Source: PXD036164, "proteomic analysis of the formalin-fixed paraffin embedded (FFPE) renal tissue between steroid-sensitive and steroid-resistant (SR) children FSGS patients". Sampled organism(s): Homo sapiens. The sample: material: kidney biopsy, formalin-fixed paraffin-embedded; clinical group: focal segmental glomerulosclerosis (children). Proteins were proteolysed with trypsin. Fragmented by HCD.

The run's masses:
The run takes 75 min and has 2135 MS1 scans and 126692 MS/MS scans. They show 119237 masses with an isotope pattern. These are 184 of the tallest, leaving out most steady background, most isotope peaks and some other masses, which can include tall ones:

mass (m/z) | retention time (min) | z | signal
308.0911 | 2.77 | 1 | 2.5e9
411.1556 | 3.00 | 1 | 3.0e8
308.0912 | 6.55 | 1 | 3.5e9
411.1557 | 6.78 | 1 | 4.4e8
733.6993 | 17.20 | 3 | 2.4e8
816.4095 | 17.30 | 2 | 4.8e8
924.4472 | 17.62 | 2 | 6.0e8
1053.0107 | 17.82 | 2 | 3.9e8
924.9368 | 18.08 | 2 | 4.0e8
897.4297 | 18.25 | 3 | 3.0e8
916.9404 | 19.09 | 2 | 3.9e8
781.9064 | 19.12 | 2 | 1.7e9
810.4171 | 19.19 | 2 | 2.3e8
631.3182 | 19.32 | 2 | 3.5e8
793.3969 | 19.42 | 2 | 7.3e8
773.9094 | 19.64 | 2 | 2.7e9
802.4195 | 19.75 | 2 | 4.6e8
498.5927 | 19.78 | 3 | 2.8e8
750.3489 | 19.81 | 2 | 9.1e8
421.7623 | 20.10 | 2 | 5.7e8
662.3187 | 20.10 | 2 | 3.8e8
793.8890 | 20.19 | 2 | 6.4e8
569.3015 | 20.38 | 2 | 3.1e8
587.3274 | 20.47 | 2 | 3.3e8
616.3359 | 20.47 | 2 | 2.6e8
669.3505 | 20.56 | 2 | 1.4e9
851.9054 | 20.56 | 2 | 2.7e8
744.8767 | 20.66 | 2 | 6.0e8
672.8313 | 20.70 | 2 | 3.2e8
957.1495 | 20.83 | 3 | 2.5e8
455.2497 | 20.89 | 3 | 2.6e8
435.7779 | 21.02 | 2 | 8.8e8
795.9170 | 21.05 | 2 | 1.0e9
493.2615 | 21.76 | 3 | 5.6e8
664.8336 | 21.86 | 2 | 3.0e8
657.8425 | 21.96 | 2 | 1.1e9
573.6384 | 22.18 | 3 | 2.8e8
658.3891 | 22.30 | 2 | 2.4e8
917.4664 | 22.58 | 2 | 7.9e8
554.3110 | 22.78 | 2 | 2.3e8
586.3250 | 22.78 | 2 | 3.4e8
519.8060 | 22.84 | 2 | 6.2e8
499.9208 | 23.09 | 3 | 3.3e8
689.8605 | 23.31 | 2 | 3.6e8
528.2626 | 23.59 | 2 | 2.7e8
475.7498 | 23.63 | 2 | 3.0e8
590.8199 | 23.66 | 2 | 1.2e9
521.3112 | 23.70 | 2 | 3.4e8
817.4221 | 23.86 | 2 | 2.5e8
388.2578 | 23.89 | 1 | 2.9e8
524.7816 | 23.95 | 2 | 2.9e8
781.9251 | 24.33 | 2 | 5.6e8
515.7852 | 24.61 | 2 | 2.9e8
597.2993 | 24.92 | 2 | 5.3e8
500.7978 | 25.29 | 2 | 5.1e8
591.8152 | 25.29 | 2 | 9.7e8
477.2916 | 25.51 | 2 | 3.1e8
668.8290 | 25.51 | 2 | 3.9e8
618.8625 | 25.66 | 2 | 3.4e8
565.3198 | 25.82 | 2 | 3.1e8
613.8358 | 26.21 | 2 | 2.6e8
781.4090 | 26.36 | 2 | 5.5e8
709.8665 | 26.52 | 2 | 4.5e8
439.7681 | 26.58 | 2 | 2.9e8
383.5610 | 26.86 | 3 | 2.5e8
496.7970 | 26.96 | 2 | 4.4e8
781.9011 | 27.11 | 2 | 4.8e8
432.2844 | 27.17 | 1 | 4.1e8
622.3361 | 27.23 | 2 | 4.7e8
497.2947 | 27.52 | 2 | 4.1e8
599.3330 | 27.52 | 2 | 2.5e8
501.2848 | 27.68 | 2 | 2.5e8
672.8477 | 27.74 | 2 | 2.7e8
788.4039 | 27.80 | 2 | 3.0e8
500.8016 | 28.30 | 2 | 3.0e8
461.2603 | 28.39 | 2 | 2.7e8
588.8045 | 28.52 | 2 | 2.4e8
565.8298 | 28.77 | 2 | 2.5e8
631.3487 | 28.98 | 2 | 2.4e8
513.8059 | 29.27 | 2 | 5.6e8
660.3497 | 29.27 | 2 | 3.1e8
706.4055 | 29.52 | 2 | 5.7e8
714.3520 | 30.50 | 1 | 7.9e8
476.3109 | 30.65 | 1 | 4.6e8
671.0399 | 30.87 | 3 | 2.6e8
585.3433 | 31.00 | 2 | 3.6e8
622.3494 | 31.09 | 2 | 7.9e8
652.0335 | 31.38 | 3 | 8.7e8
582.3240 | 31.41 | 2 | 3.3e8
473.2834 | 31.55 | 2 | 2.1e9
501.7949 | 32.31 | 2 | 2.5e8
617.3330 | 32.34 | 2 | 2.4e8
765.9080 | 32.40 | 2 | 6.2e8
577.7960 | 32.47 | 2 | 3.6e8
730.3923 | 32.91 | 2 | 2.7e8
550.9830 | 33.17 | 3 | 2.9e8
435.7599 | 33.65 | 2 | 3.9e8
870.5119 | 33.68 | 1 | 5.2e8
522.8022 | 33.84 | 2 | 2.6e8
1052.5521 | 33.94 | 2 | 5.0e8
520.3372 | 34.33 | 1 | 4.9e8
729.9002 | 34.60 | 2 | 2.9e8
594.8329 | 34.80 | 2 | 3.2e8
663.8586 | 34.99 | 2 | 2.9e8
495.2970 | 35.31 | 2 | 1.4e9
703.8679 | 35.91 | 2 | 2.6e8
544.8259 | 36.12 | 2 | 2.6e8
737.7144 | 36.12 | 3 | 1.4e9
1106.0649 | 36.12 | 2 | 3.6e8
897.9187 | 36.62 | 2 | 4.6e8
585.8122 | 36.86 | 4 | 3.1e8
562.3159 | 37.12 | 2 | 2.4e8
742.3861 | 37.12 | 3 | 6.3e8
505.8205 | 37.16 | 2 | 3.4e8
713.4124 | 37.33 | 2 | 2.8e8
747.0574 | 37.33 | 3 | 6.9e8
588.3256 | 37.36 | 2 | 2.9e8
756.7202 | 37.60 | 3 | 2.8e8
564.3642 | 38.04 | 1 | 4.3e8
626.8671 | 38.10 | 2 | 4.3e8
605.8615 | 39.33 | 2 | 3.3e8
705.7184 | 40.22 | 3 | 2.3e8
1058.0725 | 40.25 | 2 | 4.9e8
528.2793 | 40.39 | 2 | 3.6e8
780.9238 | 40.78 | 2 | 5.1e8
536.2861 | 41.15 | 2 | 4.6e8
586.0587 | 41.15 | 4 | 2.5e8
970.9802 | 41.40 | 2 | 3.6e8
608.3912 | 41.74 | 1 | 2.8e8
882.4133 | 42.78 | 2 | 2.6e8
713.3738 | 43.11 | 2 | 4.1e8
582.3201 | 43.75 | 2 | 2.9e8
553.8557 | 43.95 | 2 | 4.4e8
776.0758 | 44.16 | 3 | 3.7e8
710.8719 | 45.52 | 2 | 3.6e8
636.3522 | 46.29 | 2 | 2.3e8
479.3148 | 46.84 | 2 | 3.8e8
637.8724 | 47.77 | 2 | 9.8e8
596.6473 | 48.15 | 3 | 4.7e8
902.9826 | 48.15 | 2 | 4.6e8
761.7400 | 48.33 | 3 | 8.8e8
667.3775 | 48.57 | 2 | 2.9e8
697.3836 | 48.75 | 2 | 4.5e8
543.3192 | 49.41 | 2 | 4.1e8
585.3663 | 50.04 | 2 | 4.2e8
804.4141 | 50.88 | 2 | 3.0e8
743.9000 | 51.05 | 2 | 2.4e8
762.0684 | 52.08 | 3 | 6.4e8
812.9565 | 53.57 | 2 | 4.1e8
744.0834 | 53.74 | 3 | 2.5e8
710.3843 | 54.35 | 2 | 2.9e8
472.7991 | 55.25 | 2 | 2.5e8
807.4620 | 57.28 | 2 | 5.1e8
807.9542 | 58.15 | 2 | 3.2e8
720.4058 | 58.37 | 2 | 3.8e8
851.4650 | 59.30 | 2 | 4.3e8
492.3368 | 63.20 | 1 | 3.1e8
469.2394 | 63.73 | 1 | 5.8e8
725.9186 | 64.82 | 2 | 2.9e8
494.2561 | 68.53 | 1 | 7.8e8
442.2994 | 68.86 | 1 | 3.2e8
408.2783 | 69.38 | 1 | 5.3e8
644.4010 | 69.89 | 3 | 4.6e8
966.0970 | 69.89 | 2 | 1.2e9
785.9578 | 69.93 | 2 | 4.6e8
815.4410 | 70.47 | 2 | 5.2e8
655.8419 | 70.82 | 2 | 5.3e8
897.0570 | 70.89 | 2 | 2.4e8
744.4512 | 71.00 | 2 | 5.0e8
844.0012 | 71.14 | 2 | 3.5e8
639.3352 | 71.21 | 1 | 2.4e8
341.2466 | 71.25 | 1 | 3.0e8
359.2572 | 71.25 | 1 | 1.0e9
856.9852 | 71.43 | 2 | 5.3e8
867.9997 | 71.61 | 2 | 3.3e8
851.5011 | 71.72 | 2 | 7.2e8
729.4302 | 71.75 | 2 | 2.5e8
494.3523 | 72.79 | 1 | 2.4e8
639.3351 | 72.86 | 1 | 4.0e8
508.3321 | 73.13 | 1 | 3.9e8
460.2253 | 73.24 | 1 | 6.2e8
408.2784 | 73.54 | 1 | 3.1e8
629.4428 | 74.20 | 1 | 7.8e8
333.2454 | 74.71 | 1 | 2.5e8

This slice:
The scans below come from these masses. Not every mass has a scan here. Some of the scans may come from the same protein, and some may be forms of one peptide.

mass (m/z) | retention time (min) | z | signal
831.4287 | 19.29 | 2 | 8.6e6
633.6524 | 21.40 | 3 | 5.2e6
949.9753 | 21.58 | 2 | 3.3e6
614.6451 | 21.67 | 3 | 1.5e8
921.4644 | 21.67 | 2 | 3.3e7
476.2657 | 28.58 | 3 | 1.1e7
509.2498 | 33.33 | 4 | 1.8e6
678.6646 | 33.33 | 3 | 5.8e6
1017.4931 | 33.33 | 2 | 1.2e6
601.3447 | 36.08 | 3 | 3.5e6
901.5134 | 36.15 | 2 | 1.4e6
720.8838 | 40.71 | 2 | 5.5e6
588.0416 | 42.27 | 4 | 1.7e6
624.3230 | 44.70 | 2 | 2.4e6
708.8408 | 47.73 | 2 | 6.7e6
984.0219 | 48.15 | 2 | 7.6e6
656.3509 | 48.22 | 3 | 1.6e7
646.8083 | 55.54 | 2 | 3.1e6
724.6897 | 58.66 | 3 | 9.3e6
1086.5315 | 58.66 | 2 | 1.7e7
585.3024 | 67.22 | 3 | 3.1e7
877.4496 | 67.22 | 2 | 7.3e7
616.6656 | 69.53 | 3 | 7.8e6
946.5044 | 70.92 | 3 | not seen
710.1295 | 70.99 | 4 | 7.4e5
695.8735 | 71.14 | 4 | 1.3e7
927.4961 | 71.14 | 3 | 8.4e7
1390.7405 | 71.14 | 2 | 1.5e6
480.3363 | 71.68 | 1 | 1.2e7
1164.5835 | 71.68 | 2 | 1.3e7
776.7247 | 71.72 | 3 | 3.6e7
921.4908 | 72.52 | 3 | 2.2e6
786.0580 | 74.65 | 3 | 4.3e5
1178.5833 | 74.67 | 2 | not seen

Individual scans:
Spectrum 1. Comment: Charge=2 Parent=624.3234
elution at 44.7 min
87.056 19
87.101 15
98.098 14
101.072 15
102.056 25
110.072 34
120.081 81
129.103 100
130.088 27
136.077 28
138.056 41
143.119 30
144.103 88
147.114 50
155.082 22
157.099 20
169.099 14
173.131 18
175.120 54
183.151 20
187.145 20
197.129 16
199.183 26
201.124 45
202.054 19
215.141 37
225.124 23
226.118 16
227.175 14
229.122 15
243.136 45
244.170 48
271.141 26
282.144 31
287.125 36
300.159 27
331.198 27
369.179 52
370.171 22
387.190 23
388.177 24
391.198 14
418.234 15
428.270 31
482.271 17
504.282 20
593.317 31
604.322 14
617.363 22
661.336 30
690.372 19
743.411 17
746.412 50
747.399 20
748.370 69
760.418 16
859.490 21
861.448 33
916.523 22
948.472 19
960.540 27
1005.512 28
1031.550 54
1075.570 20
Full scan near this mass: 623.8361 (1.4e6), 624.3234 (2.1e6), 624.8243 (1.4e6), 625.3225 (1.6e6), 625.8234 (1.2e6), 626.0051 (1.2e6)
Fragment assignments:
  147.114 y1
  244.170 y2
  331.198 y3
  418.234 y4
  604.322 y5
  661.336 y6
  748.370 y7
  861.448 y8
  948.472 y9
  1005.512 y10
  243.136 b2
  300.159 b3
  387.190 b4
  129.103 y1-H2O
  130.088 y1-NH3
  225.124 b2-H2O
  282.144 b3-H2O
  369.179 b4-H2O
  482.271 b5-H2O
  215.141 a2
Best candidate: (fo)-LTGSLSGWSSPK, probability 90%
Source protein: Aconitate hydratase, mitochondrial (ACO2, Q99798)

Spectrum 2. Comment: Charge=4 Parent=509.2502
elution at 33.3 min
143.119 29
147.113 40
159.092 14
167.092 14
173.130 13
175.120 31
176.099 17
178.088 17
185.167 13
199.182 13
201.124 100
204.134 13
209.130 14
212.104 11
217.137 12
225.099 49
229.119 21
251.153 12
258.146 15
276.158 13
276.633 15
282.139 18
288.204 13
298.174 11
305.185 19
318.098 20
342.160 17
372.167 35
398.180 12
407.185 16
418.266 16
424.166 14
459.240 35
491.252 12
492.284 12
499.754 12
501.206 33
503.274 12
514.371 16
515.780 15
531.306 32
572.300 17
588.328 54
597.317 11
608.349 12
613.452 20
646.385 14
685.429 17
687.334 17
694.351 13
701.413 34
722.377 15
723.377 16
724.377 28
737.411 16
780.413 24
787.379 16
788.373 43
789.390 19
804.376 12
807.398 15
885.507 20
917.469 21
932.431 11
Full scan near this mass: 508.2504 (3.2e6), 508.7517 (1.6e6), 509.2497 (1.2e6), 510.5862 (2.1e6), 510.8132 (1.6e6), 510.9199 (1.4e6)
Fragment assignments:
  147.113 y1
  276.158 y2
  780.413 y6
  917.469 y7
  459.240 y7^2+
  515.780 y8^2+
  597.317 y9^2+
  225.099 b2
  372.167 b3
  501.206 b4
  258.146 y2-H2O
Best candidate: SHFEPNEYIHYDLLEK, probability 99%
Source protein: Aconitate hydratase, mitochondrial (ACO2, Q99798)

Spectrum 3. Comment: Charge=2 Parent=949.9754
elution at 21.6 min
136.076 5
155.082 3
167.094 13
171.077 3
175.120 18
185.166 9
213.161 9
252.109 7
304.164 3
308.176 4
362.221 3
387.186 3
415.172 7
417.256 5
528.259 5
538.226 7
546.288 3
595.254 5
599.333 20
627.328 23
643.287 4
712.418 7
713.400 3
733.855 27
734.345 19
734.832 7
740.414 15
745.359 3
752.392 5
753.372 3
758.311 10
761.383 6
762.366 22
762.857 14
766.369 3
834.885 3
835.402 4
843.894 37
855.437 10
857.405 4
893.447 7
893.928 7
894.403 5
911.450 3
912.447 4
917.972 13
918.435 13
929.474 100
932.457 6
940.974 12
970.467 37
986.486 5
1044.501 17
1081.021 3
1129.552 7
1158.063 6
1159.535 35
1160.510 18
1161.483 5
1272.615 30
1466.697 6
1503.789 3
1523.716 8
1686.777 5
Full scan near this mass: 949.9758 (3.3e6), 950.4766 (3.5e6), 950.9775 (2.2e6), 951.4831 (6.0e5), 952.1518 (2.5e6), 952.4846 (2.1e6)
Fragment assignments:
  175.120 y1
  304.164 y2
  546.288 y4
  761.383 y6
  929.474 y8
  1044.501 y9
  1159.535 y10
  1272.615 y11
  1466.697 y12
  733.855 y12^2+
  1523.716 y13
  762.366 y13^2+
  1686.777 y14
  843.894 y14^2+
  213.161 b2
  627.328 b5
  740.414 b6
  855.437 b7
  970.467 b8
  912.447 y8-NH3
  834.885 y14-H2O^2+
  185.166 a2
  599.333 a5
  712.418 a6
  940.974 parent-H2O^2+
  252.109 int GH(cam)
  308.176 int H(cam)L
  415.172 int YGH(cam)
  528.259 int YGH(cam)L
  538.226 int H(cam)LDD
  136.076 imm. Y
Best candidate: IVYGH(cam)LDDPASQEIER, probability 90%
Source protein: Aconitate hydratase, mitochondrial (ACO2, Q99798)

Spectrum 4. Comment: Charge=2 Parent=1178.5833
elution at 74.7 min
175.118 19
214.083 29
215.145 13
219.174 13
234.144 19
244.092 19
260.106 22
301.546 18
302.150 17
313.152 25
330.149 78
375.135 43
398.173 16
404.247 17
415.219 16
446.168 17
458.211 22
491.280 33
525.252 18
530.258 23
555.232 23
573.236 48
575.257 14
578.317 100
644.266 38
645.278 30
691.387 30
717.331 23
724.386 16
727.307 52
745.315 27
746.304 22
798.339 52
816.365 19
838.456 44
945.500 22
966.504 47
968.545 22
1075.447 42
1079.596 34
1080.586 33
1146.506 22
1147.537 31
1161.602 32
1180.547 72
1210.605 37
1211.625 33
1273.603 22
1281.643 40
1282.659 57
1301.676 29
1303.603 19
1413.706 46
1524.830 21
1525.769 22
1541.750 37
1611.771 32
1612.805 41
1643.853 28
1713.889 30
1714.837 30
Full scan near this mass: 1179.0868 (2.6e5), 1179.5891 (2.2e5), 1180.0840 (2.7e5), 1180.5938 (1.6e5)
Fragment assignments:
  234.144 y2
  404.247 y4
  491.280 y5
  578.317 y6
  691.387 y7
  838.456 y8
  1079.596 y10
  330.149 b3
  458.211 b4
  573.236 b5
  644.266 b6
  745.315 b7
  816.365 b8
  1075.447 b10
  1146.506 b11
  555.232 b5-H2O
  727.307 b7-H2O
  798.339 b8-H2O
  302.150 a3
  375.135 int MQD
  446.168 int AMQD
Best candidate: (fo)-VAMQDATAQMAMLQFISSGLSK, probability 90%
Source protein: Aconitate hydratase, mitochondrial (ACO2, Q99798)

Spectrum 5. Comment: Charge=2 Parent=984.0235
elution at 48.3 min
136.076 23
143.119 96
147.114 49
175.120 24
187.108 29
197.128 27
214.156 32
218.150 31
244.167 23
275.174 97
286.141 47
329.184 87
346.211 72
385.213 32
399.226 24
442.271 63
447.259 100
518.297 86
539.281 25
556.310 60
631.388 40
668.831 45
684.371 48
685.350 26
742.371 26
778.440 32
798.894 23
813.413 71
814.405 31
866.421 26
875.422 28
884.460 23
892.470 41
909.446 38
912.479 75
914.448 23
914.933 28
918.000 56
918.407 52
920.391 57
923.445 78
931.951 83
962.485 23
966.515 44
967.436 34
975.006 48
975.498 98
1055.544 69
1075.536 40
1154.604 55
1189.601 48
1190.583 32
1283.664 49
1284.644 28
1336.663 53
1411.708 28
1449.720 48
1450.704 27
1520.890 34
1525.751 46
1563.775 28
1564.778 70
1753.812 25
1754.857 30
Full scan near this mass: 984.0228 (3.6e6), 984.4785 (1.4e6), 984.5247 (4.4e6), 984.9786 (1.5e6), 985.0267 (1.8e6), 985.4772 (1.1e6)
Fragment assignments:
  147.114 y1
  218.150 y2
  275.174 y3
  346.211 y4
  447.259 y5
  518.297 y6
  631.388 y7
  778.440 y8
  1055.544 y10
  1154.604 y11
  1283.664 y12
  1411.708 y13
  1525.751 y14
  214.156 b2
  329.184 b3
  442.271 b4
  556.310 b5
  684.371 b6
  813.413 b7
  912.479 b8
  1075.536 b9
  1189.601 b10
  1336.663 b11
  668.831 b11^2+
  1449.720 b12
  197.128 b2-NH3
  539.281 b5-NH3
  975.006 parent-H2O^2+
  975.498 parent-NH3^2+
  136.076 imm. Y
Best candidate: AK(me)DINQEVYNFLATAGAK, probability 85%
Source protein: Aconitate hydratase, mitochondrial (ACO2, Q99798)

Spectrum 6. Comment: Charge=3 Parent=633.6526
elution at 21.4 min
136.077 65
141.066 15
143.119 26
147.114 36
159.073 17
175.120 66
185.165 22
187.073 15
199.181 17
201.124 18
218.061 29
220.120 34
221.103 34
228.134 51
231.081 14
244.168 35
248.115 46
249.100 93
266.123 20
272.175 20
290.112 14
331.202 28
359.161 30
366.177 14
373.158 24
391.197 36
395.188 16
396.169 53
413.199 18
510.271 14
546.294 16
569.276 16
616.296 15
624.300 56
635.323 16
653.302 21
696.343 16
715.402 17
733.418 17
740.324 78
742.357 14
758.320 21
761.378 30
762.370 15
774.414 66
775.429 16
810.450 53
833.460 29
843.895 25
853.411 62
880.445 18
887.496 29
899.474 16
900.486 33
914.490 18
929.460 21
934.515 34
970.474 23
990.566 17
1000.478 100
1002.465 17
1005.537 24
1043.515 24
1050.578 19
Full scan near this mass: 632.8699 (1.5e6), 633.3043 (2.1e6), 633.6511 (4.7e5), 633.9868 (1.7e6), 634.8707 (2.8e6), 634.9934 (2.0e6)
Fragment assignments:
  175.120 y1
  546.294 y4
  761.378 y6
  929.460 y8
  762.370 y13^2+
  843.895 y14^2+
  970.474 b8
  185.165 a2
  136.077 imm. Y
Best candidate: IVYGH(cam)LDDPASQEIER, probability 30%
Source protein: Aconitate hydratase, mitochondrial (ACO2, Q99798), if the peptide is right

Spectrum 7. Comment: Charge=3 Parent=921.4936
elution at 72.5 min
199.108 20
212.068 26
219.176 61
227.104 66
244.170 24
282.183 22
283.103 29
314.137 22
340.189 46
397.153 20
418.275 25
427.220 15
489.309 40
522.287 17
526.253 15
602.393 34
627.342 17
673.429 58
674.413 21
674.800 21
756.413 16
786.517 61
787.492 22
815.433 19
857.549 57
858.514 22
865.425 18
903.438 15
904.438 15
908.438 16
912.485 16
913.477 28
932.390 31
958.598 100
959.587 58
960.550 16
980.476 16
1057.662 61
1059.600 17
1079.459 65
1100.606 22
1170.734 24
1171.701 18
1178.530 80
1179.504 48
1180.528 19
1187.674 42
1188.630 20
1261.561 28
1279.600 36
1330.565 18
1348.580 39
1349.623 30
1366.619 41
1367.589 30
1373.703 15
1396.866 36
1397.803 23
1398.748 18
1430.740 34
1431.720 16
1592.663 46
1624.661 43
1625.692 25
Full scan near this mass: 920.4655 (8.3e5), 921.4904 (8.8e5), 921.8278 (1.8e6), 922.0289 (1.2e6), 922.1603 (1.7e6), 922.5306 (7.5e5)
Fragment assignments:
  418.275 y4
  489.309 y5
  602.393 y6
  673.429 y7
  786.517 y8
  857.549 y9
  958.598 y10
  1057.662 y11
  1170.734 y12
  1396.866 y14
  212.068 b2
  283.103 b3
  397.153 b4
  932.390 b9
  1079.459 b10
  1178.530 b11
  1279.600 b12
  1366.619 b13
  1261.561 b12-H2O
  1348.580 b13-H2O
  674.800 b13-H2O^2+
  980.476 b19-NH3^2+
  199.108 int PE-CO
  227.104 int PE
  314.137 int SPE
  340.189 int PEI
  427.220 int SPEI
Best candidate: ND(-h2o)ANPETHAFVTSPEIVTALAIAGTLK, probability 85%
Source protein: Aconitate hydratase, mitochondrial (ACO2, Q99798)

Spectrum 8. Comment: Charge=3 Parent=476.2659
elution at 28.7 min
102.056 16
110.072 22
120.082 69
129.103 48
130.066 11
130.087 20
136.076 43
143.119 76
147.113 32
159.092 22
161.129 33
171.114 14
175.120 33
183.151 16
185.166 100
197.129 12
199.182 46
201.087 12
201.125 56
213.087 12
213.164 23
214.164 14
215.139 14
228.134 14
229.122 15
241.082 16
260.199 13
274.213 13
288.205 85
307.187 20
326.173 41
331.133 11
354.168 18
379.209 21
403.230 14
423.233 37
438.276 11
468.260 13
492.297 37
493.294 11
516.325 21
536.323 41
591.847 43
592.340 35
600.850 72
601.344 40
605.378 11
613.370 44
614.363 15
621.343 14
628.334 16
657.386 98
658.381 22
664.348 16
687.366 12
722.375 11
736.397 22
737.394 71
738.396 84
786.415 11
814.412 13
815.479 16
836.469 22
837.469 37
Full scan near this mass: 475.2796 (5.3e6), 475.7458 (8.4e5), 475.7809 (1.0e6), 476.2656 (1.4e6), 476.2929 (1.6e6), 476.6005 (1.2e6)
Fragment assignments:
  175.120 y1
  288.205 y2
  403.230 y3
  613.370 y5
  307.187 y5^2+
  171.114 b2
  628.334 b6
  814.412 b7
  143.119 a2
  786.415 a7
  102.056 imm. E
  159.092 imm. W
Best candidate: VAEK(me)EGWPLDIR, probability 50%; alternatively VAE(me)KEGWPLDIR, probability 20%; alternatively VAEKE(me)GWPLDIR, probability 20%
The site of the modification is ambiguous.
Source protein: Aconitate hydratase, mitochondrial (ACO2, Q99798)

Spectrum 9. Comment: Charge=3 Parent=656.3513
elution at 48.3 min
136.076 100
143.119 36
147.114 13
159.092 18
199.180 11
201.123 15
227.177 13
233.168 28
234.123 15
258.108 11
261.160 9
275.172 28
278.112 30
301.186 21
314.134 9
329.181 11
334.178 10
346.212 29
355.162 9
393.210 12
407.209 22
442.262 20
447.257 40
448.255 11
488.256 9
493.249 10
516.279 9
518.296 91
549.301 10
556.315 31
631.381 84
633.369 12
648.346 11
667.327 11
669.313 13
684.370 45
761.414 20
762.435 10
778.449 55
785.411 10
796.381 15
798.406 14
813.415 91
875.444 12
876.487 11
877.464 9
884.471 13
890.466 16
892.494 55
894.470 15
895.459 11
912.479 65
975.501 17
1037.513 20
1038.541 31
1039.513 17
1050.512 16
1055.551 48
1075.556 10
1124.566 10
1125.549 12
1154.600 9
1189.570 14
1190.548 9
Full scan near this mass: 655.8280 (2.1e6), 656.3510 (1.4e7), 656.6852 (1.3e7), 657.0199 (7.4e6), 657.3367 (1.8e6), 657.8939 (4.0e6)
The same neutral mass as scan 5, at another charge and at about the same time. The peaks in common include that scan's y3, y4, y5, y6, y7, y8, y10 and y11.
Fragment assignments:
  147.114 y1
  275.172 y3
  346.212 y4
  447.257 y5
  518.296 y6
  631.381 y7
  778.449 y8
  892.494 y9
  1055.551 y10
  1154.600 y11
  329.181 b3
  442.262 b4
  556.315 b5
  684.370 b6
  813.415 b7
  407.209 b7^2+
  912.479 b8
  1075.556 b9
  1189.570 b10
  875.444 b16^2+
  201.123 y2-NH3
  761.414 y8-NH3
  1038.541 y10-NH3
  334.178 b6-NH3^2+
  796.381 b7-NH3
  894.470 b8-H2O
  895.459 b8-NH3
  301.186 a3
  233.168 int FL-CO
  258.108 int QE
  261.160 int FL
  278.112 int YN
  136.076 imm. Y
Best candidate: AK(me)DINQEVYNFLATAGAK, probability 65%; alternatively AKD(me)INQEVYNFLATAGAK, probability 20%
The site of the modification is ambiguous.
Source protein: Aconitate hydratase, mitochondrial (ACO2, Q99798)

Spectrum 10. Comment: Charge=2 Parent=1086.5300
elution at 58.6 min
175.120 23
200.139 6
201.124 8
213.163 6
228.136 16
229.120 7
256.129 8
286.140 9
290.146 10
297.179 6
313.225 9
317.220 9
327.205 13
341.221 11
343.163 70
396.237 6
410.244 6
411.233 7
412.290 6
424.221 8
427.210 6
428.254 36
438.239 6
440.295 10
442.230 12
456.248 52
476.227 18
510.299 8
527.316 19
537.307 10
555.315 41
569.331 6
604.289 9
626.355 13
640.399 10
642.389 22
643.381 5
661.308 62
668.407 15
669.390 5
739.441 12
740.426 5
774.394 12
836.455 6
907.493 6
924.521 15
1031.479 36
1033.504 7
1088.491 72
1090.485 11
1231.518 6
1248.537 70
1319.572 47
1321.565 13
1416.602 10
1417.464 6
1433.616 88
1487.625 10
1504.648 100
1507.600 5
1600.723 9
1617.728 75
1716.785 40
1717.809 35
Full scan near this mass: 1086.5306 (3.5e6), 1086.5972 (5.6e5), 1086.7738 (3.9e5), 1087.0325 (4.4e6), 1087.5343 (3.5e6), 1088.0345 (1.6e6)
Fragment assignments:
  175.120 y1
  290.146 y2
  476.227 y3
  604.289 y4
  661.308 y5
  774.394 y6
  1031.479 y8
  1088.491 y9
  1248.537 y10
  1319.572 y11
  1433.616 y12
  1504.648 y13
  1617.728 y14
  1716.785 y15
  229.120 b2
  286.140 b3
  343.163 b4
  456.248 b5
  555.315 b6
  668.407 b7
  739.441 b8
  924.521 b10
  1231.518 y10-NH3
  1416.602 y12-NH3
  1487.625 y13-NH3
  1600.723 y14-NH3
  438.239 b5-H2O
  537.307 b6-H2O
  836.455 b9-NH3
  907.493 b10-NH3
  201.124 a2
  428.254 a5
  213.163 int IV
  228.136 int LGG
  327.205 int GGIV
  341.221 int LGGI
Best candidate: DLGGIVLANAC(cam)GPC(cam)IGQWDR, probability 99%
Source protein: Aconitate hydratase, mitochondrial (ACO2, Q99798)

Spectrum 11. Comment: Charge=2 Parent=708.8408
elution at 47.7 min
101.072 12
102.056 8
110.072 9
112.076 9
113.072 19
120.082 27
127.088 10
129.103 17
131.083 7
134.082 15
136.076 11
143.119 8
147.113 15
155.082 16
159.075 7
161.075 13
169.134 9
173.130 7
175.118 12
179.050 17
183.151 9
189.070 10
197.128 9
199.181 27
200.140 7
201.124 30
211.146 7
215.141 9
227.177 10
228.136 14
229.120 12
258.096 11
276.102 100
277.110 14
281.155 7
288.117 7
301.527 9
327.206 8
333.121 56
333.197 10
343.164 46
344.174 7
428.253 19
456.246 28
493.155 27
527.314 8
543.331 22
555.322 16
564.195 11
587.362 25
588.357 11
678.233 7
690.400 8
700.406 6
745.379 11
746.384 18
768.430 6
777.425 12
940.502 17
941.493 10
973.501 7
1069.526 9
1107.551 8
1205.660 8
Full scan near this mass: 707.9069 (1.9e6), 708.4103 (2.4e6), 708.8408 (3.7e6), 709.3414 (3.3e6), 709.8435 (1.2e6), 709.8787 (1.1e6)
Compared with scan 10, this peptide measures about 755.38 Da lighter. The peaks in common include scan 10's b2, b4, b5 and b6. Shifted by that mass: that scan's y8 to 276.102 (y2 here), y9 to 333.121 (y3 here), y10 to 493.155 (y4 here), y11 to 564.195 (y5 here), y12 to 678.233 (y6 here).
Fragment assignments:
  179.050 y1
  276.102 y2
  333.121 y3
  493.155 y4
  564.195 y5
  678.233 y6
  229.120 b2
  343.164 b4
  456.246 b5
  555.322 b6
  201.124 a2
  428.253 a5
  228.136 int LGG
  327.206 int GGIV
Best candidate: DLGGIVLANAC(cam)GPC(cam), probability 99%
Source protein: Aconitate hydratase, mitochondrial (ACO2, Q99798)

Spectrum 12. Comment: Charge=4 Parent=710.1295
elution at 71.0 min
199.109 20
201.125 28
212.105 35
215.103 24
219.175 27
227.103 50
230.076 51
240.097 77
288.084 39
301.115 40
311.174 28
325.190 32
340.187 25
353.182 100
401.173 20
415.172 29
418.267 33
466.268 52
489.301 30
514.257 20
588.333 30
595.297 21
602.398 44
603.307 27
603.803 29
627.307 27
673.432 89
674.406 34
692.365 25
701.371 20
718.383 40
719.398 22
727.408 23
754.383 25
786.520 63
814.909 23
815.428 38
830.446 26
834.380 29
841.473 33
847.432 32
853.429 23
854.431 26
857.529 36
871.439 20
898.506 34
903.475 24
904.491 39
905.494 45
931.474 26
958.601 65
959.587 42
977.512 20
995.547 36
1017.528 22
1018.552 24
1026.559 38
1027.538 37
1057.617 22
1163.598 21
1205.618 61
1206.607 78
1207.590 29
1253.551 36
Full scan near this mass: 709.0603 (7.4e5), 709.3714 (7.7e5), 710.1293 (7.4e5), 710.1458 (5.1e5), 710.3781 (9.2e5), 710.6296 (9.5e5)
Fragment assignments:
  418.267 y4
  489.301 y5
  602.398 y6
  673.432 y7
  786.520 y8
  857.529 y9
  958.601 y10
  230.076 b2
  301.115 b3
  1253.551 b11
  834.380 b15^2+
  201.125 y4-NH3^2+
  340.187 int PEI
Best candidate: NDANPETH(cam)AFVTSPEIVTALAIAGTLK, probability 35%
Source protein: Aconitate hydratase, mitochondrial (ACO2, Q99798), if the peptide is right

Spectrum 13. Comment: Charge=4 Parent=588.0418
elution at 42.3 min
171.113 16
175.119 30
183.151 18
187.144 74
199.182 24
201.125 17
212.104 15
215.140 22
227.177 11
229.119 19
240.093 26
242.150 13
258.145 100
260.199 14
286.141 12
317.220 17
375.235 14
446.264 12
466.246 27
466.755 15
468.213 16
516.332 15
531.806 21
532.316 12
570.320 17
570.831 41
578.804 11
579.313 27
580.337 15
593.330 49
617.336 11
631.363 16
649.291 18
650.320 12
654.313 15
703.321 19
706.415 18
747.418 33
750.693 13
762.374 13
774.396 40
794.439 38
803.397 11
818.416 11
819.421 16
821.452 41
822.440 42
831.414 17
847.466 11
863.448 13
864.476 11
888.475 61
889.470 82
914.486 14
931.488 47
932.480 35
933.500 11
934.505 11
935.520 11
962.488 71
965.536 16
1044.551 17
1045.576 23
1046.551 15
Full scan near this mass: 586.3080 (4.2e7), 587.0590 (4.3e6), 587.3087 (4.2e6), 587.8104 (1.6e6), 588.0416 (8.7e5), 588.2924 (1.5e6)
Fragment assignments:
  631.363 y5
  794.439 y6
  931.488 y7
  466.246 y7^2+
  774.396 y12^2+
  750.693 y18^3+
  171.113 b2
  654.313 b16^3+
  258.145 y2-H2O
Best candidate: VAMSHFEPNEYIHYD(me)LLEK, probability 25%; alternatively VAMSHFEPNEYIHYDLLE(me)K, probability 5%
The site of the modification is ambiguous.
Source protein: Aconitate hydratase, mitochondrial (ACO2, Q99798), if the peptide is right

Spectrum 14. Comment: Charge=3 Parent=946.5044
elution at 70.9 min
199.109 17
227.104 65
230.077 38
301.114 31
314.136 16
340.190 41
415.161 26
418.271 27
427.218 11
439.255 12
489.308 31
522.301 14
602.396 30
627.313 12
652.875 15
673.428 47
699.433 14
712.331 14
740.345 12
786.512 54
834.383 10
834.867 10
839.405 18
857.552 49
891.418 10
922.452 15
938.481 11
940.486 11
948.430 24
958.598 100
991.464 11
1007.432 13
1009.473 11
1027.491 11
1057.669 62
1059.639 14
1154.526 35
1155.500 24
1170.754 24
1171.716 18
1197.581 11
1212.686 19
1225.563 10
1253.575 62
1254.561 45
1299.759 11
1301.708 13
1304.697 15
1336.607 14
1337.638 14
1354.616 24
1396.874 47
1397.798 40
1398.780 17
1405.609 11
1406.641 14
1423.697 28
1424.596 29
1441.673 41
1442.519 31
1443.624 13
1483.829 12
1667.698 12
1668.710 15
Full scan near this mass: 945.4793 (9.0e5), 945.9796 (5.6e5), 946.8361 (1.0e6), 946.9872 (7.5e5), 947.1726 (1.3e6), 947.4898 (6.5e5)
Compared with scan 7, this peptide measures about 75.03 Da heavier. The peaks in common include scan 7's y6, y7, y8, y9, y10, y11, y12 and y14. Moved by the same mass: that scan's b9 to 1007.432, b11 to 1253.575, b12 to 1354.616, b13 to 1441.673.
Fragment assignments:
  418.271 y4
  489.308 y5
  602.396 y6
  673.428 y7
  786.512 y8
  857.552 y9
  958.598 y10
  1057.669 y11
  1170.754 y12
  1396.874 y14
  1304.697 y25^2+
  230.077 b2
  301.114 b3
  415.161 b4
  1007.432 b9
  1253.575 b11
  1354.616 b12
  1441.673 b13
  834.383 b15^2+
  1336.607 b12-H2O
  1424.596 b13-NH3
  712.331 b13-H2O^2+
  1225.563 a11
  940.486 parent-H2O^3+
  199.109 int PE-CO
  227.104 int PE
  314.136 int SPE
  340.190 int PEI
  439.255 int PEIV
  740.345 int PETH(cam)AF
Best candidate: NDANPETH(cam)AFVTSPEIVTALAIAGTLK, probability 65%; alternatively NDANPE(cam)THAFVTSPEIVTALAIAGTLK, probability 5%
The site of the modification is ambiguous.
Source protein: Aconitate hydratase, mitochondrial (ACO2, Q99798), if the peptide is right

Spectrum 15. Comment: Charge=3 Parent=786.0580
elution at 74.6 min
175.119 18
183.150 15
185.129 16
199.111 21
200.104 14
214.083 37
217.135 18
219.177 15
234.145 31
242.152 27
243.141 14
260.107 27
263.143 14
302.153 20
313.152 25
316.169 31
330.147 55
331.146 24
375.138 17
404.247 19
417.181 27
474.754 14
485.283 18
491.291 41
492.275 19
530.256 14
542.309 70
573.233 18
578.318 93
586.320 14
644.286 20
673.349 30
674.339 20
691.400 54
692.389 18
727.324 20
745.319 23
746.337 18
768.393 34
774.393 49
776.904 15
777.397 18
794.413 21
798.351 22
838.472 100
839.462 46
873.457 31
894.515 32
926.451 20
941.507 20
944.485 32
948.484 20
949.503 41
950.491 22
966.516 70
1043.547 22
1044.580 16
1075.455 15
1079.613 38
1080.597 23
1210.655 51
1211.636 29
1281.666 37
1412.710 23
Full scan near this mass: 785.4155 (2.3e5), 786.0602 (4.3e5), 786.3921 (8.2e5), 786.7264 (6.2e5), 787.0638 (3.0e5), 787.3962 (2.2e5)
Same neutral mass as scan 4, in a different charge state and at about the same time. Shared peaks include scan 4's b10, y2, y4, y5, y6, y7, y8 and y10.
Fragment assignments:
  234.145 y2
  404.247 y4
  491.291 y5
  578.318 y6
  691.400 y7
  838.472 y8
  966.516 y9
  1079.613 y10
  1210.655 y11
  1281.666 y12
  1412.710 y13
  199.111 b2
  330.147 b3
  573.233 b5
  745.319 b7
  1075.455 b10
  949.503 y9-NH3
  474.754 y9-H2O^2+
  798.351 b8-H2O
  302.153 a3
  200.104 int AQ
  242.152 int LQ
  260.107 int MQ
  316.169 int AML
  331.146 int AMQ
Best candidate: (fo)-VAMQDATAQMAMLQFISSGLSK, probability 85%
Source protein: Aconitate hydratase, mitochondrial (ACO2, Q99798)

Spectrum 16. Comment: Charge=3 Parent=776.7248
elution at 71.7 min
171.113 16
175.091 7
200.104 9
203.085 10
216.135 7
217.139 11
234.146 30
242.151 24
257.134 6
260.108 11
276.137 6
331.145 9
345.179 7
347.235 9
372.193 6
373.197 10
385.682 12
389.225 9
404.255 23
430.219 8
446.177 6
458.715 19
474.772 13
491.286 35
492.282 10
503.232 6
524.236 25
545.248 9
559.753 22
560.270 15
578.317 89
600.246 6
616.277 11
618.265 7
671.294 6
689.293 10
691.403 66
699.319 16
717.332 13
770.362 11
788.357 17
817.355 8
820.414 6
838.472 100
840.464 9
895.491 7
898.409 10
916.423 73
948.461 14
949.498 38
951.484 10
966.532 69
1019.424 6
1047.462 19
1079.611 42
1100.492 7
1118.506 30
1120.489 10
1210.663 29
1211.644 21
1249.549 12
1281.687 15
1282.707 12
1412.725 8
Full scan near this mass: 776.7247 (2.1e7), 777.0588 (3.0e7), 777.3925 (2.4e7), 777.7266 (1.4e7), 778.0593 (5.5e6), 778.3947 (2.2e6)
Compared with scan 4, the neutral mass is about 28.00 Da lighter. Recurring here: that scan's y2, y4, y5, y6, y7, y8 and y10. Moved by the same mass: that scan's b4 to 430.219, b5 to 545.248, b6 to 616.277, b7 to 717.332, b8 to 788.357.
Fragment assignments:
  234.146 y2
  347.235 y3
  404.255 y4
  491.286 y5
  578.317 y6
  691.403 y7
  838.472 y8
  966.532 y9
  1079.611 y10
  1210.663 y11
  1281.687 y12
  1412.725 y13
  171.113 b2
  430.219 b4
  545.248 b5
  616.277 b6
  717.332 b7
  788.357 b8
  916.423 b9
  1047.462 b10
  1118.506 b11
  1249.549 b12
  216.135 y2-H2O
  949.498 y9-NH3
  474.772 y9-H2O^2+
  699.319 b7-H2O
  770.362 b8-H2O
  898.409 b9-H2O
  1100.492 b11-H2O
  175.091 int AM-CO
  200.104 int AQ
  203.085 int AM
  242.151 int LQ
  260.108 int MQ
  276.137 int QF
  331.145 int AMQ
  345.179 int ISSG
  372.193 int ATAQ
Best candidate: VAMQDATAQMAMLQFISSGLSK, probability 99%
Source protein: Aconitate hydratase, mitochondrial (ACO2, Q99798)

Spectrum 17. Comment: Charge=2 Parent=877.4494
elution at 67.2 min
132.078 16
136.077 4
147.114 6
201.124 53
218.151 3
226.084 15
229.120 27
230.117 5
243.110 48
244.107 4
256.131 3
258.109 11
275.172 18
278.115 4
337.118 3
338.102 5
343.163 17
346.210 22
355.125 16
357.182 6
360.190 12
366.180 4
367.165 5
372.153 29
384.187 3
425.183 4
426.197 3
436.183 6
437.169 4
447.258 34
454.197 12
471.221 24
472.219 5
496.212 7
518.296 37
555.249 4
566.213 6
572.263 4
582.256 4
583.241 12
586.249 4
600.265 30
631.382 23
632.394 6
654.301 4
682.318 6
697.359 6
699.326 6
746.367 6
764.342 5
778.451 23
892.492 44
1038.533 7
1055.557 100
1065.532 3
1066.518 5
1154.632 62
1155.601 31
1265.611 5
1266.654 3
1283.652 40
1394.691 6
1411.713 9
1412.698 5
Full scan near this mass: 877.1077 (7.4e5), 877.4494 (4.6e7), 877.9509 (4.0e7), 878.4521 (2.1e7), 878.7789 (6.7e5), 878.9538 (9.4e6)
Relative to scan 5, this peptide measures about 213.15 Da lighter. The peaks in common include that scan's y2, y3, y4, y5, y6, y7, y8 and y10. Moved by the same mass: that scan's b4 to 229.120 (b2 here), b5 to 343.163 (b3 here), b6 to 471.221 (b4 here), b7 to 600.265 (b5 here).
Fragment assignments:
  147.114 y1
  218.151 y2
  275.172 y3
  346.210 y4
  447.258 y5
  518.296 y6
  631.382 y7
  778.451 y8
  892.492 y9
  1055.557 y10
  1154.632 y11
  229.120 b2
  343.163 b3
  471.221 b4
  600.265 b5
  1038.533 y10-NH3
  1266.654 y12-NH3
  1394.691 y13-NH3
  697.359 y13-H2O^2+
  454.197 b4-NH3
  582.256 b5-H2O
  583.241 b5-NH3
  201.124 a2
  243.110 int NQ
  258.109 int QE
  278.115 int YN
  372.153 int NQE
  425.183 int YNF
  136.077 imm. Y
Best candidate: DINQEVYNFLATAGAK, probability 99%
Source protein: Aconitate hydratase, mitochondrial (ACO2, Q99798)

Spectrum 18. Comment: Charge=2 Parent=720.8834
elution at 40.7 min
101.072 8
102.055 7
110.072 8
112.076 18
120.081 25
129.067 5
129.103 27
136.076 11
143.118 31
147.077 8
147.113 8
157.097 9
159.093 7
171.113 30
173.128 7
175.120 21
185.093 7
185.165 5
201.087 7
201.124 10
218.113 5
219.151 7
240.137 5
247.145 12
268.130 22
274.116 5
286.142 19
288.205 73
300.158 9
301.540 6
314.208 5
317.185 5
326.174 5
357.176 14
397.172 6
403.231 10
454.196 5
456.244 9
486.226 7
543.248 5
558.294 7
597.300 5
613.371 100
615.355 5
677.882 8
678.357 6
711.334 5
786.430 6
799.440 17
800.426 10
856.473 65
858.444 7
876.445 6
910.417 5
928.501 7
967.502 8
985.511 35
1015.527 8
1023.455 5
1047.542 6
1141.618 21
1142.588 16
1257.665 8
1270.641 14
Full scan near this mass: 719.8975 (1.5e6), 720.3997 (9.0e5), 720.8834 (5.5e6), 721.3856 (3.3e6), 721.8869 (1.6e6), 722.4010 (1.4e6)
Fragment assignments:
  175.120 y1
  288.205 y2
  403.231 y3
  613.371 y5
  799.440 y6
  856.473 y7
  985.511 y8
  1141.618 y9
  1270.641 y10
  171.113 b2
  300.158 b3
  456.244 b4
  967.502 y8-H2O
  143.118 a2
  201.087 int AE
  268.130 int EK(fo)-H2O
  286.142 int EK(fo)
  326.174 int PLD
  357.176 int AEK(fo)
  486.226 int AEK(fo)E
  102.055 imm. E
  159.093 imm. W
Best candidate: VAEK(fo)EGWPLDIR, probability 90%
Source protein: Aconitate hydratase, mitochondrial (ACO2, Q99798)

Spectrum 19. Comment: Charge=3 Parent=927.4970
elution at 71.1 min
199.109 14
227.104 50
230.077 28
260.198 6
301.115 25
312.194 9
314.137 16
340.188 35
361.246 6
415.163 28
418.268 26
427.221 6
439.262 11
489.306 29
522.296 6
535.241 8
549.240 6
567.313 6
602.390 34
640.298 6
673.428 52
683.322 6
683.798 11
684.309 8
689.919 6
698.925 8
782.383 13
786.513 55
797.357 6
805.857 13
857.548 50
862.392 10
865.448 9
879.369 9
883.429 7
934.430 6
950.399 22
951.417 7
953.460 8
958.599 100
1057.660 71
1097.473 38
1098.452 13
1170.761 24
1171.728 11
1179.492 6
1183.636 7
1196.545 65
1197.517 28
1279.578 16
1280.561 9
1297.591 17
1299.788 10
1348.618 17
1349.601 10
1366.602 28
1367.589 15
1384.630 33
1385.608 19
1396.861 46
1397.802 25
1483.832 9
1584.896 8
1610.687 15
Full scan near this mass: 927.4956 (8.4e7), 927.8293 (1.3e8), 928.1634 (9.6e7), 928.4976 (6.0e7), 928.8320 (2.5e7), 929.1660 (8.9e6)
Against scan 7, this peptide measures about 18.01 Da heavier. The peaks in common include scan 7's y5, y6, y7, y8, y9, y10, y11 and y14. Moved by the same mass: scan 7's b2 to 230.077, b3 to 301.115, b4 to 415.163, b9 to 950.399, b10 to 1097.473.
Fragment assignments:
  260.198 y2
  361.246 y3
  418.268 y4
  489.306 y5
  602.390 y6
  673.428 y7
  786.513 y8
  857.548 y9
  958.599 y10
  1057.660 y11
  1170.761 y12
  1299.788 y13
  1396.861 y14
  698.925 y14^2+
  1183.636 y23^2+
  230.077 b2
  301.115 b3
  415.163 b4
  879.369 b8
  950.399 b9
  1097.473 b10
  549.240 b10^2+
  1196.545 b11
  1297.591 b12
  1384.630 b13
  1610.687 b15
  805.857 b15^2+
  862.392 b16^2+
  689.919 y14-H2O^2+
  1179.492 b11-NH3
  1279.578 b12-H2O
  1280.561 b12-NH3
  640.298 b12-H2O^2+
  1366.602 b13-H2O
  1367.589 b13-NH3
  683.798 b13-H2O^2+
  684.309 b13-NH3^2+
  797.357 b15-NH3^2+
  953.460 b18-H2O^2+
  199.109 int PE-CO
  227.104 int PE
  314.137 int SPE
  340.188 int PEI
  427.221 int SPEI
  683.322 int PETHAF
Best candidate: NDANPETHAFVTSPEIVTALAIAGTLK, probability 99%
Source protein: Aconitate hydratase, mitochondrial (ACO2, Q99798)

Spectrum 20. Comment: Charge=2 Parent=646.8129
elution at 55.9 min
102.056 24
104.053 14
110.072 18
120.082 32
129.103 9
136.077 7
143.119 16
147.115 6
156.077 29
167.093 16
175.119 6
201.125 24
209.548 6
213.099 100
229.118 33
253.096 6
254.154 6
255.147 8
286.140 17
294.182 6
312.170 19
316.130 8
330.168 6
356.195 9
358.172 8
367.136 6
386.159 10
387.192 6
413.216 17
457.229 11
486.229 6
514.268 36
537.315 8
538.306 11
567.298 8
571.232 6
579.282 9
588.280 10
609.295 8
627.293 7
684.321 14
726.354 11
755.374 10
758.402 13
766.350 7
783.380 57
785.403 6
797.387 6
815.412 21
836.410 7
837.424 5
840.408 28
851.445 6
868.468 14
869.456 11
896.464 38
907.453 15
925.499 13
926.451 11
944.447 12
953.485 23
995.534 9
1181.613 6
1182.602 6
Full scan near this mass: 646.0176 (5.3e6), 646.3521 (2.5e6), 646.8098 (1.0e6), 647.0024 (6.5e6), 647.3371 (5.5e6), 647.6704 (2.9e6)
Fragment assignments:
  147.115 y1
  294.182 y2
  609.295 y5
  836.410 y7
  907.453 y8
  386.159 b3
  571.232 b5
  684.321 b6
  129.103 y1-H2O
  102.056 imm. E
  120.082 imm. F
Best candidate: (fo)-EDIANLADEFK, probability 40%
Source protein: Aconitate hydratase, mitochondrial (ACO2, Q99798), if the peptide is right

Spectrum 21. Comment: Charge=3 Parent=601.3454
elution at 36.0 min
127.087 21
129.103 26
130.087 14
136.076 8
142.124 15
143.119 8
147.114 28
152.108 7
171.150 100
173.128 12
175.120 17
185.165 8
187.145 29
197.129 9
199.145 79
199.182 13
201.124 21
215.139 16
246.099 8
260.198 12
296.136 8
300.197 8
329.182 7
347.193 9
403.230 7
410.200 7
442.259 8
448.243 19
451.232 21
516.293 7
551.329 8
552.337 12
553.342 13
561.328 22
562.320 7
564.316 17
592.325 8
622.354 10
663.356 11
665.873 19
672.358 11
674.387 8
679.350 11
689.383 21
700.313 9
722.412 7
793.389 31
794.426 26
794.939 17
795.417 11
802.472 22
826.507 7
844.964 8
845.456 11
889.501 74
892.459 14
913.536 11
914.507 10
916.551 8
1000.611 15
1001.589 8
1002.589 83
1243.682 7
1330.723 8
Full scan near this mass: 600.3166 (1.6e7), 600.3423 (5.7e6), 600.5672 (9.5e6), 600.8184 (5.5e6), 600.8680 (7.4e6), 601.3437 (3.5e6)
Fragment assignments:
  147.114 y1
  260.198 y2
  187.145 y3^2+
  1000.611 y9
  1243.682 y11
  622.354 y11^2+
  1330.723 y12
  665.873 y12^2+
  722.412 y13^2+
  794.426 y15^2+
  844.964 y16^2+
  215.139 b2
  129.103 y1-H2O
  130.087 y1-NH3
  197.129 b2-H2O
Best candidate: LTGSLSGWSSPK(me)DVILK, probability 65%; alternatively LTGSLSGWSSPKD(me)VILK, probability 20%
The site of the modification is ambiguous.
Source protein: Aconitate hydratase, mitochondrial (ACO2, Q99798)

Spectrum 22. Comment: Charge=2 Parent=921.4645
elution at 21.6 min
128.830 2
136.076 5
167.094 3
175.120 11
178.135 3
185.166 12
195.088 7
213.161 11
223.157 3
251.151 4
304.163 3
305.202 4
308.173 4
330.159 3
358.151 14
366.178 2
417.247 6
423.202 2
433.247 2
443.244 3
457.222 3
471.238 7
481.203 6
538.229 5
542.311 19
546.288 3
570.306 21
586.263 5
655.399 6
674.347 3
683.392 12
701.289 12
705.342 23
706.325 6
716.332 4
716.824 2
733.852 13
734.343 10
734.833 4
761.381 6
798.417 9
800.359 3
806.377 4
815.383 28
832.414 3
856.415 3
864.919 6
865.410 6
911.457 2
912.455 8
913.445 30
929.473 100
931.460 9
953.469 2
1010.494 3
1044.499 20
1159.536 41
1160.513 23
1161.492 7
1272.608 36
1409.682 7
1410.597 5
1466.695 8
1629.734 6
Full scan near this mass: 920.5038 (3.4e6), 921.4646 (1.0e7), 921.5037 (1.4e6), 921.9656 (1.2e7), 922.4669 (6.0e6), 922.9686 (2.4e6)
Relative to scan 3, this peptide measures about 57.02 Da lighter. The peaks in common include scan 3's y1, y2, y4, y6, y8, y9, y10 and y11. Moved by the same mass: scan 3's b5 to 570.306, b6 to 683.392, b7 to 798.417, b8 to 913.445, y12 to 1409.682.
Fragment assignments:
  175.120 y1
  304.163 y2
  417.247 y3
  546.288 y4
  674.347 y5
  761.381 y6
  832.414 y7
  929.473 y8
  1044.499 y9
  1159.536 y10
  1272.608 y11
  1409.682 y12
  705.342 y12^2+
  1466.695 y13
  733.852 y13^2+
  815.383 y14^2+
  864.919 y15^2+
  213.161 b2
  433.247 b4
  570.306 b5
  683.392 b6
  798.417 b7
  913.445 b8
  457.222 b8^2+
  1010.494 b9
  911.457 y8-H2O
  806.377 y14-H2O^2+
  856.415 y15-NH3^2+
  185.166 a2
  542.311 a5
  655.399 a6
  912.455 parent-H2O^2+
  167.094 int GH-CO
  195.088 int GH
  223.157 int HL-CO
  251.151 int HL
  308.173 int GHL
  358.151 int YGH
  366.178 int HLD
  423.202 int GHLD
  471.238 int YGHL
  481.203 int HLDD
  136.076 imm. Y
Best candidate: IVYGHLDDPASQEIER, probability 99%
Source protein: Aconitate hydratase, mitochondrial (ACO2, Q99798)

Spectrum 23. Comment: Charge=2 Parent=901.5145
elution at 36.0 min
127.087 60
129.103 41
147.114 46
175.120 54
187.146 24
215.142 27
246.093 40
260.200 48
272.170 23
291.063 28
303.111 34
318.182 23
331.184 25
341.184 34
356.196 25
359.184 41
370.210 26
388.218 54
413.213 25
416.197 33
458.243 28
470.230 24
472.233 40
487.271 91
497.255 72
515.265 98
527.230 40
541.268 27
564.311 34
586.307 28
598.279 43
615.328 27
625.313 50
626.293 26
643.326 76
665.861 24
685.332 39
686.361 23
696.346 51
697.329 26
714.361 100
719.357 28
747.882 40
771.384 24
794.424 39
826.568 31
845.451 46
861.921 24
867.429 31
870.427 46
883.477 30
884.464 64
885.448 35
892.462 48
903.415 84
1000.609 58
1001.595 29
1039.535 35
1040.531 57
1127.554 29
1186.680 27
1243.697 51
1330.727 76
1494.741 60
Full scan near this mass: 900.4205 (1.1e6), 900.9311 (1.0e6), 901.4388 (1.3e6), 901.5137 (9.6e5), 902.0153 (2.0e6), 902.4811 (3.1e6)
Fragment assignments:
  147.114 y1
  260.200 y2
  1000.609 y9
  1186.680 y10
  1243.697 y11
  1330.727 y12
  665.861 y12^2+
  215.142 b2
  129.103 y1-H2O
  341.184 b4-H2O
  187.146 a2
Best candidate: LTGSLSGWSSPK(me)DVILK, probability 30%; alternatively LTGSLSGWSSPKD(me)VILK, probability 10%
The site of the modification is ambiguous.
Source protein: Aconitate hydratase, mitochondrial (ACO2, Q99798), if the peptide is right

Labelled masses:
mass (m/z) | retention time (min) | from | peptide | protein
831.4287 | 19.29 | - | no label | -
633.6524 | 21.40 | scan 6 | IVYGH(cam)LDDPASQEIER (only a guess) | ACO2, if the peptide is right
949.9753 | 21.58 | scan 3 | IVYGH(cam)LDDPASQEIER | ACO2
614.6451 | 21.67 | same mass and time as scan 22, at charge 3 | IVYGHLDDPASQEIER | ACO2
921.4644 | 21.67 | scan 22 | IVYGHLDDPASQEIER | ACO2
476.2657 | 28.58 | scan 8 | VAEK(me)EGWPLDIR (site uncertain) | ACO2
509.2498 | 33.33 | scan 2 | SHFEPNEYIHYDLLEK | ACO2
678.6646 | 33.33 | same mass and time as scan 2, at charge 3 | SHFEPNEYIHYDLLEK | ACO2
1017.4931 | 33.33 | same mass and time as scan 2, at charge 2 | SHFEPNEYIHYDLLEK | ACO2
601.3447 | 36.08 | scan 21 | LTGSLSGWSSPK(me)DVILK (site uncertain) | ACO2
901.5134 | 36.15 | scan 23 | LTGSLSGWSSPK(me)DVILK (only a guess) | ACO2, if the peptide is right
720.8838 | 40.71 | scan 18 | VAEK(fo)EGWPLDIR | ACO2
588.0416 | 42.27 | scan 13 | VAMSHFEPNEYIHYD(me)LLEK (only a guess) | ACO2, if the peptide is right
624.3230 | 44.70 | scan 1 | (fo)-LTGSLSGWSSPK | ACO2
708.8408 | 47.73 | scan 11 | DLGGIVLANAC(cam)GPC(cam) | ACO2
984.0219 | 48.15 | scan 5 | AK(me)DINQEVYNFLATAGAK | ACO2
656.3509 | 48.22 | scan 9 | AK(me)DINQEVYNFLATAGAK (site uncertain) | ACO2
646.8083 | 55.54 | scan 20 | (fo)-EDIANLADEFK (only a guess) | ACO2, if the peptide is right
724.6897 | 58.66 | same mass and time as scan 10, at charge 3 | DLGGIVLANAC(cam)GPC(cam)IGQWDR | ACO2
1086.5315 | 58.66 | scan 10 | DLGGIVLANAC(cam)GPC(cam)IGQWDR | ACO2
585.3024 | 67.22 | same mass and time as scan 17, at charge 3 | DINQEVYNFLATAGAK | ACO2
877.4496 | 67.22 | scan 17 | DINQEVYNFLATAGAK | ACO2
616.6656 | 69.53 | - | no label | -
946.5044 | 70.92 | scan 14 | NDANPETH(cam)AFVTSPEIVTALAIAGTLK (uncertain) | ACO2, if the peptide is right
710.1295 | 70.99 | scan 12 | NDANPETH(cam)AFVTSPEIVTALAIAGTLK (only a guess) | ACO2, if the peptide is right
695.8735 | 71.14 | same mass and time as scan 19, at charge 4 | NDANPETHAFVTSPEIVTALAIAGTLK | ACO2
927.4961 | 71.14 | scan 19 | NDANPETHAFVTSPEIVTALAIAGTLK | ACO2
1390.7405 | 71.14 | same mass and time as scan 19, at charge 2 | NDANPETHAFVTSPEIVTALAIAGTLK | ACO2
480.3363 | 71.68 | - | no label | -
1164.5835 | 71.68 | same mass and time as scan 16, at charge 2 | VAMQDATAQMAMLQFISSGLSK | ACO2
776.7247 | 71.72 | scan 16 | VAMQDATAQMAMLQFISSGLSK | ACO2
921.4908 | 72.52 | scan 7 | ND(-h2o)ANPETHAFVTSPEIVTALAIAGTLK | ACO2
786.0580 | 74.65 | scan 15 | (fo)-VAMQDATAQMAMLQFISSGLSK | ACO2
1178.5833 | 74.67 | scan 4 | (fo)-VAMQDATAQMAMLQFISSGLSK | ACO2

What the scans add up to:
- Scans 1, 2, 3, 4, 5, 7, 8, 9, 10, 11, 15, 16, 17, 18, 19, 21 and 22: 11 peptides of Aconitate hydratase, mitochondrial (ACO2, Q99798). These scans cover residues 35-50, 69-84, 96-117, 143-160, 234-250, 367-378, 438-457 and 480-506 of its 780 residues. Scans 6, 12, 13, 14, 20 and 23 may belong here too.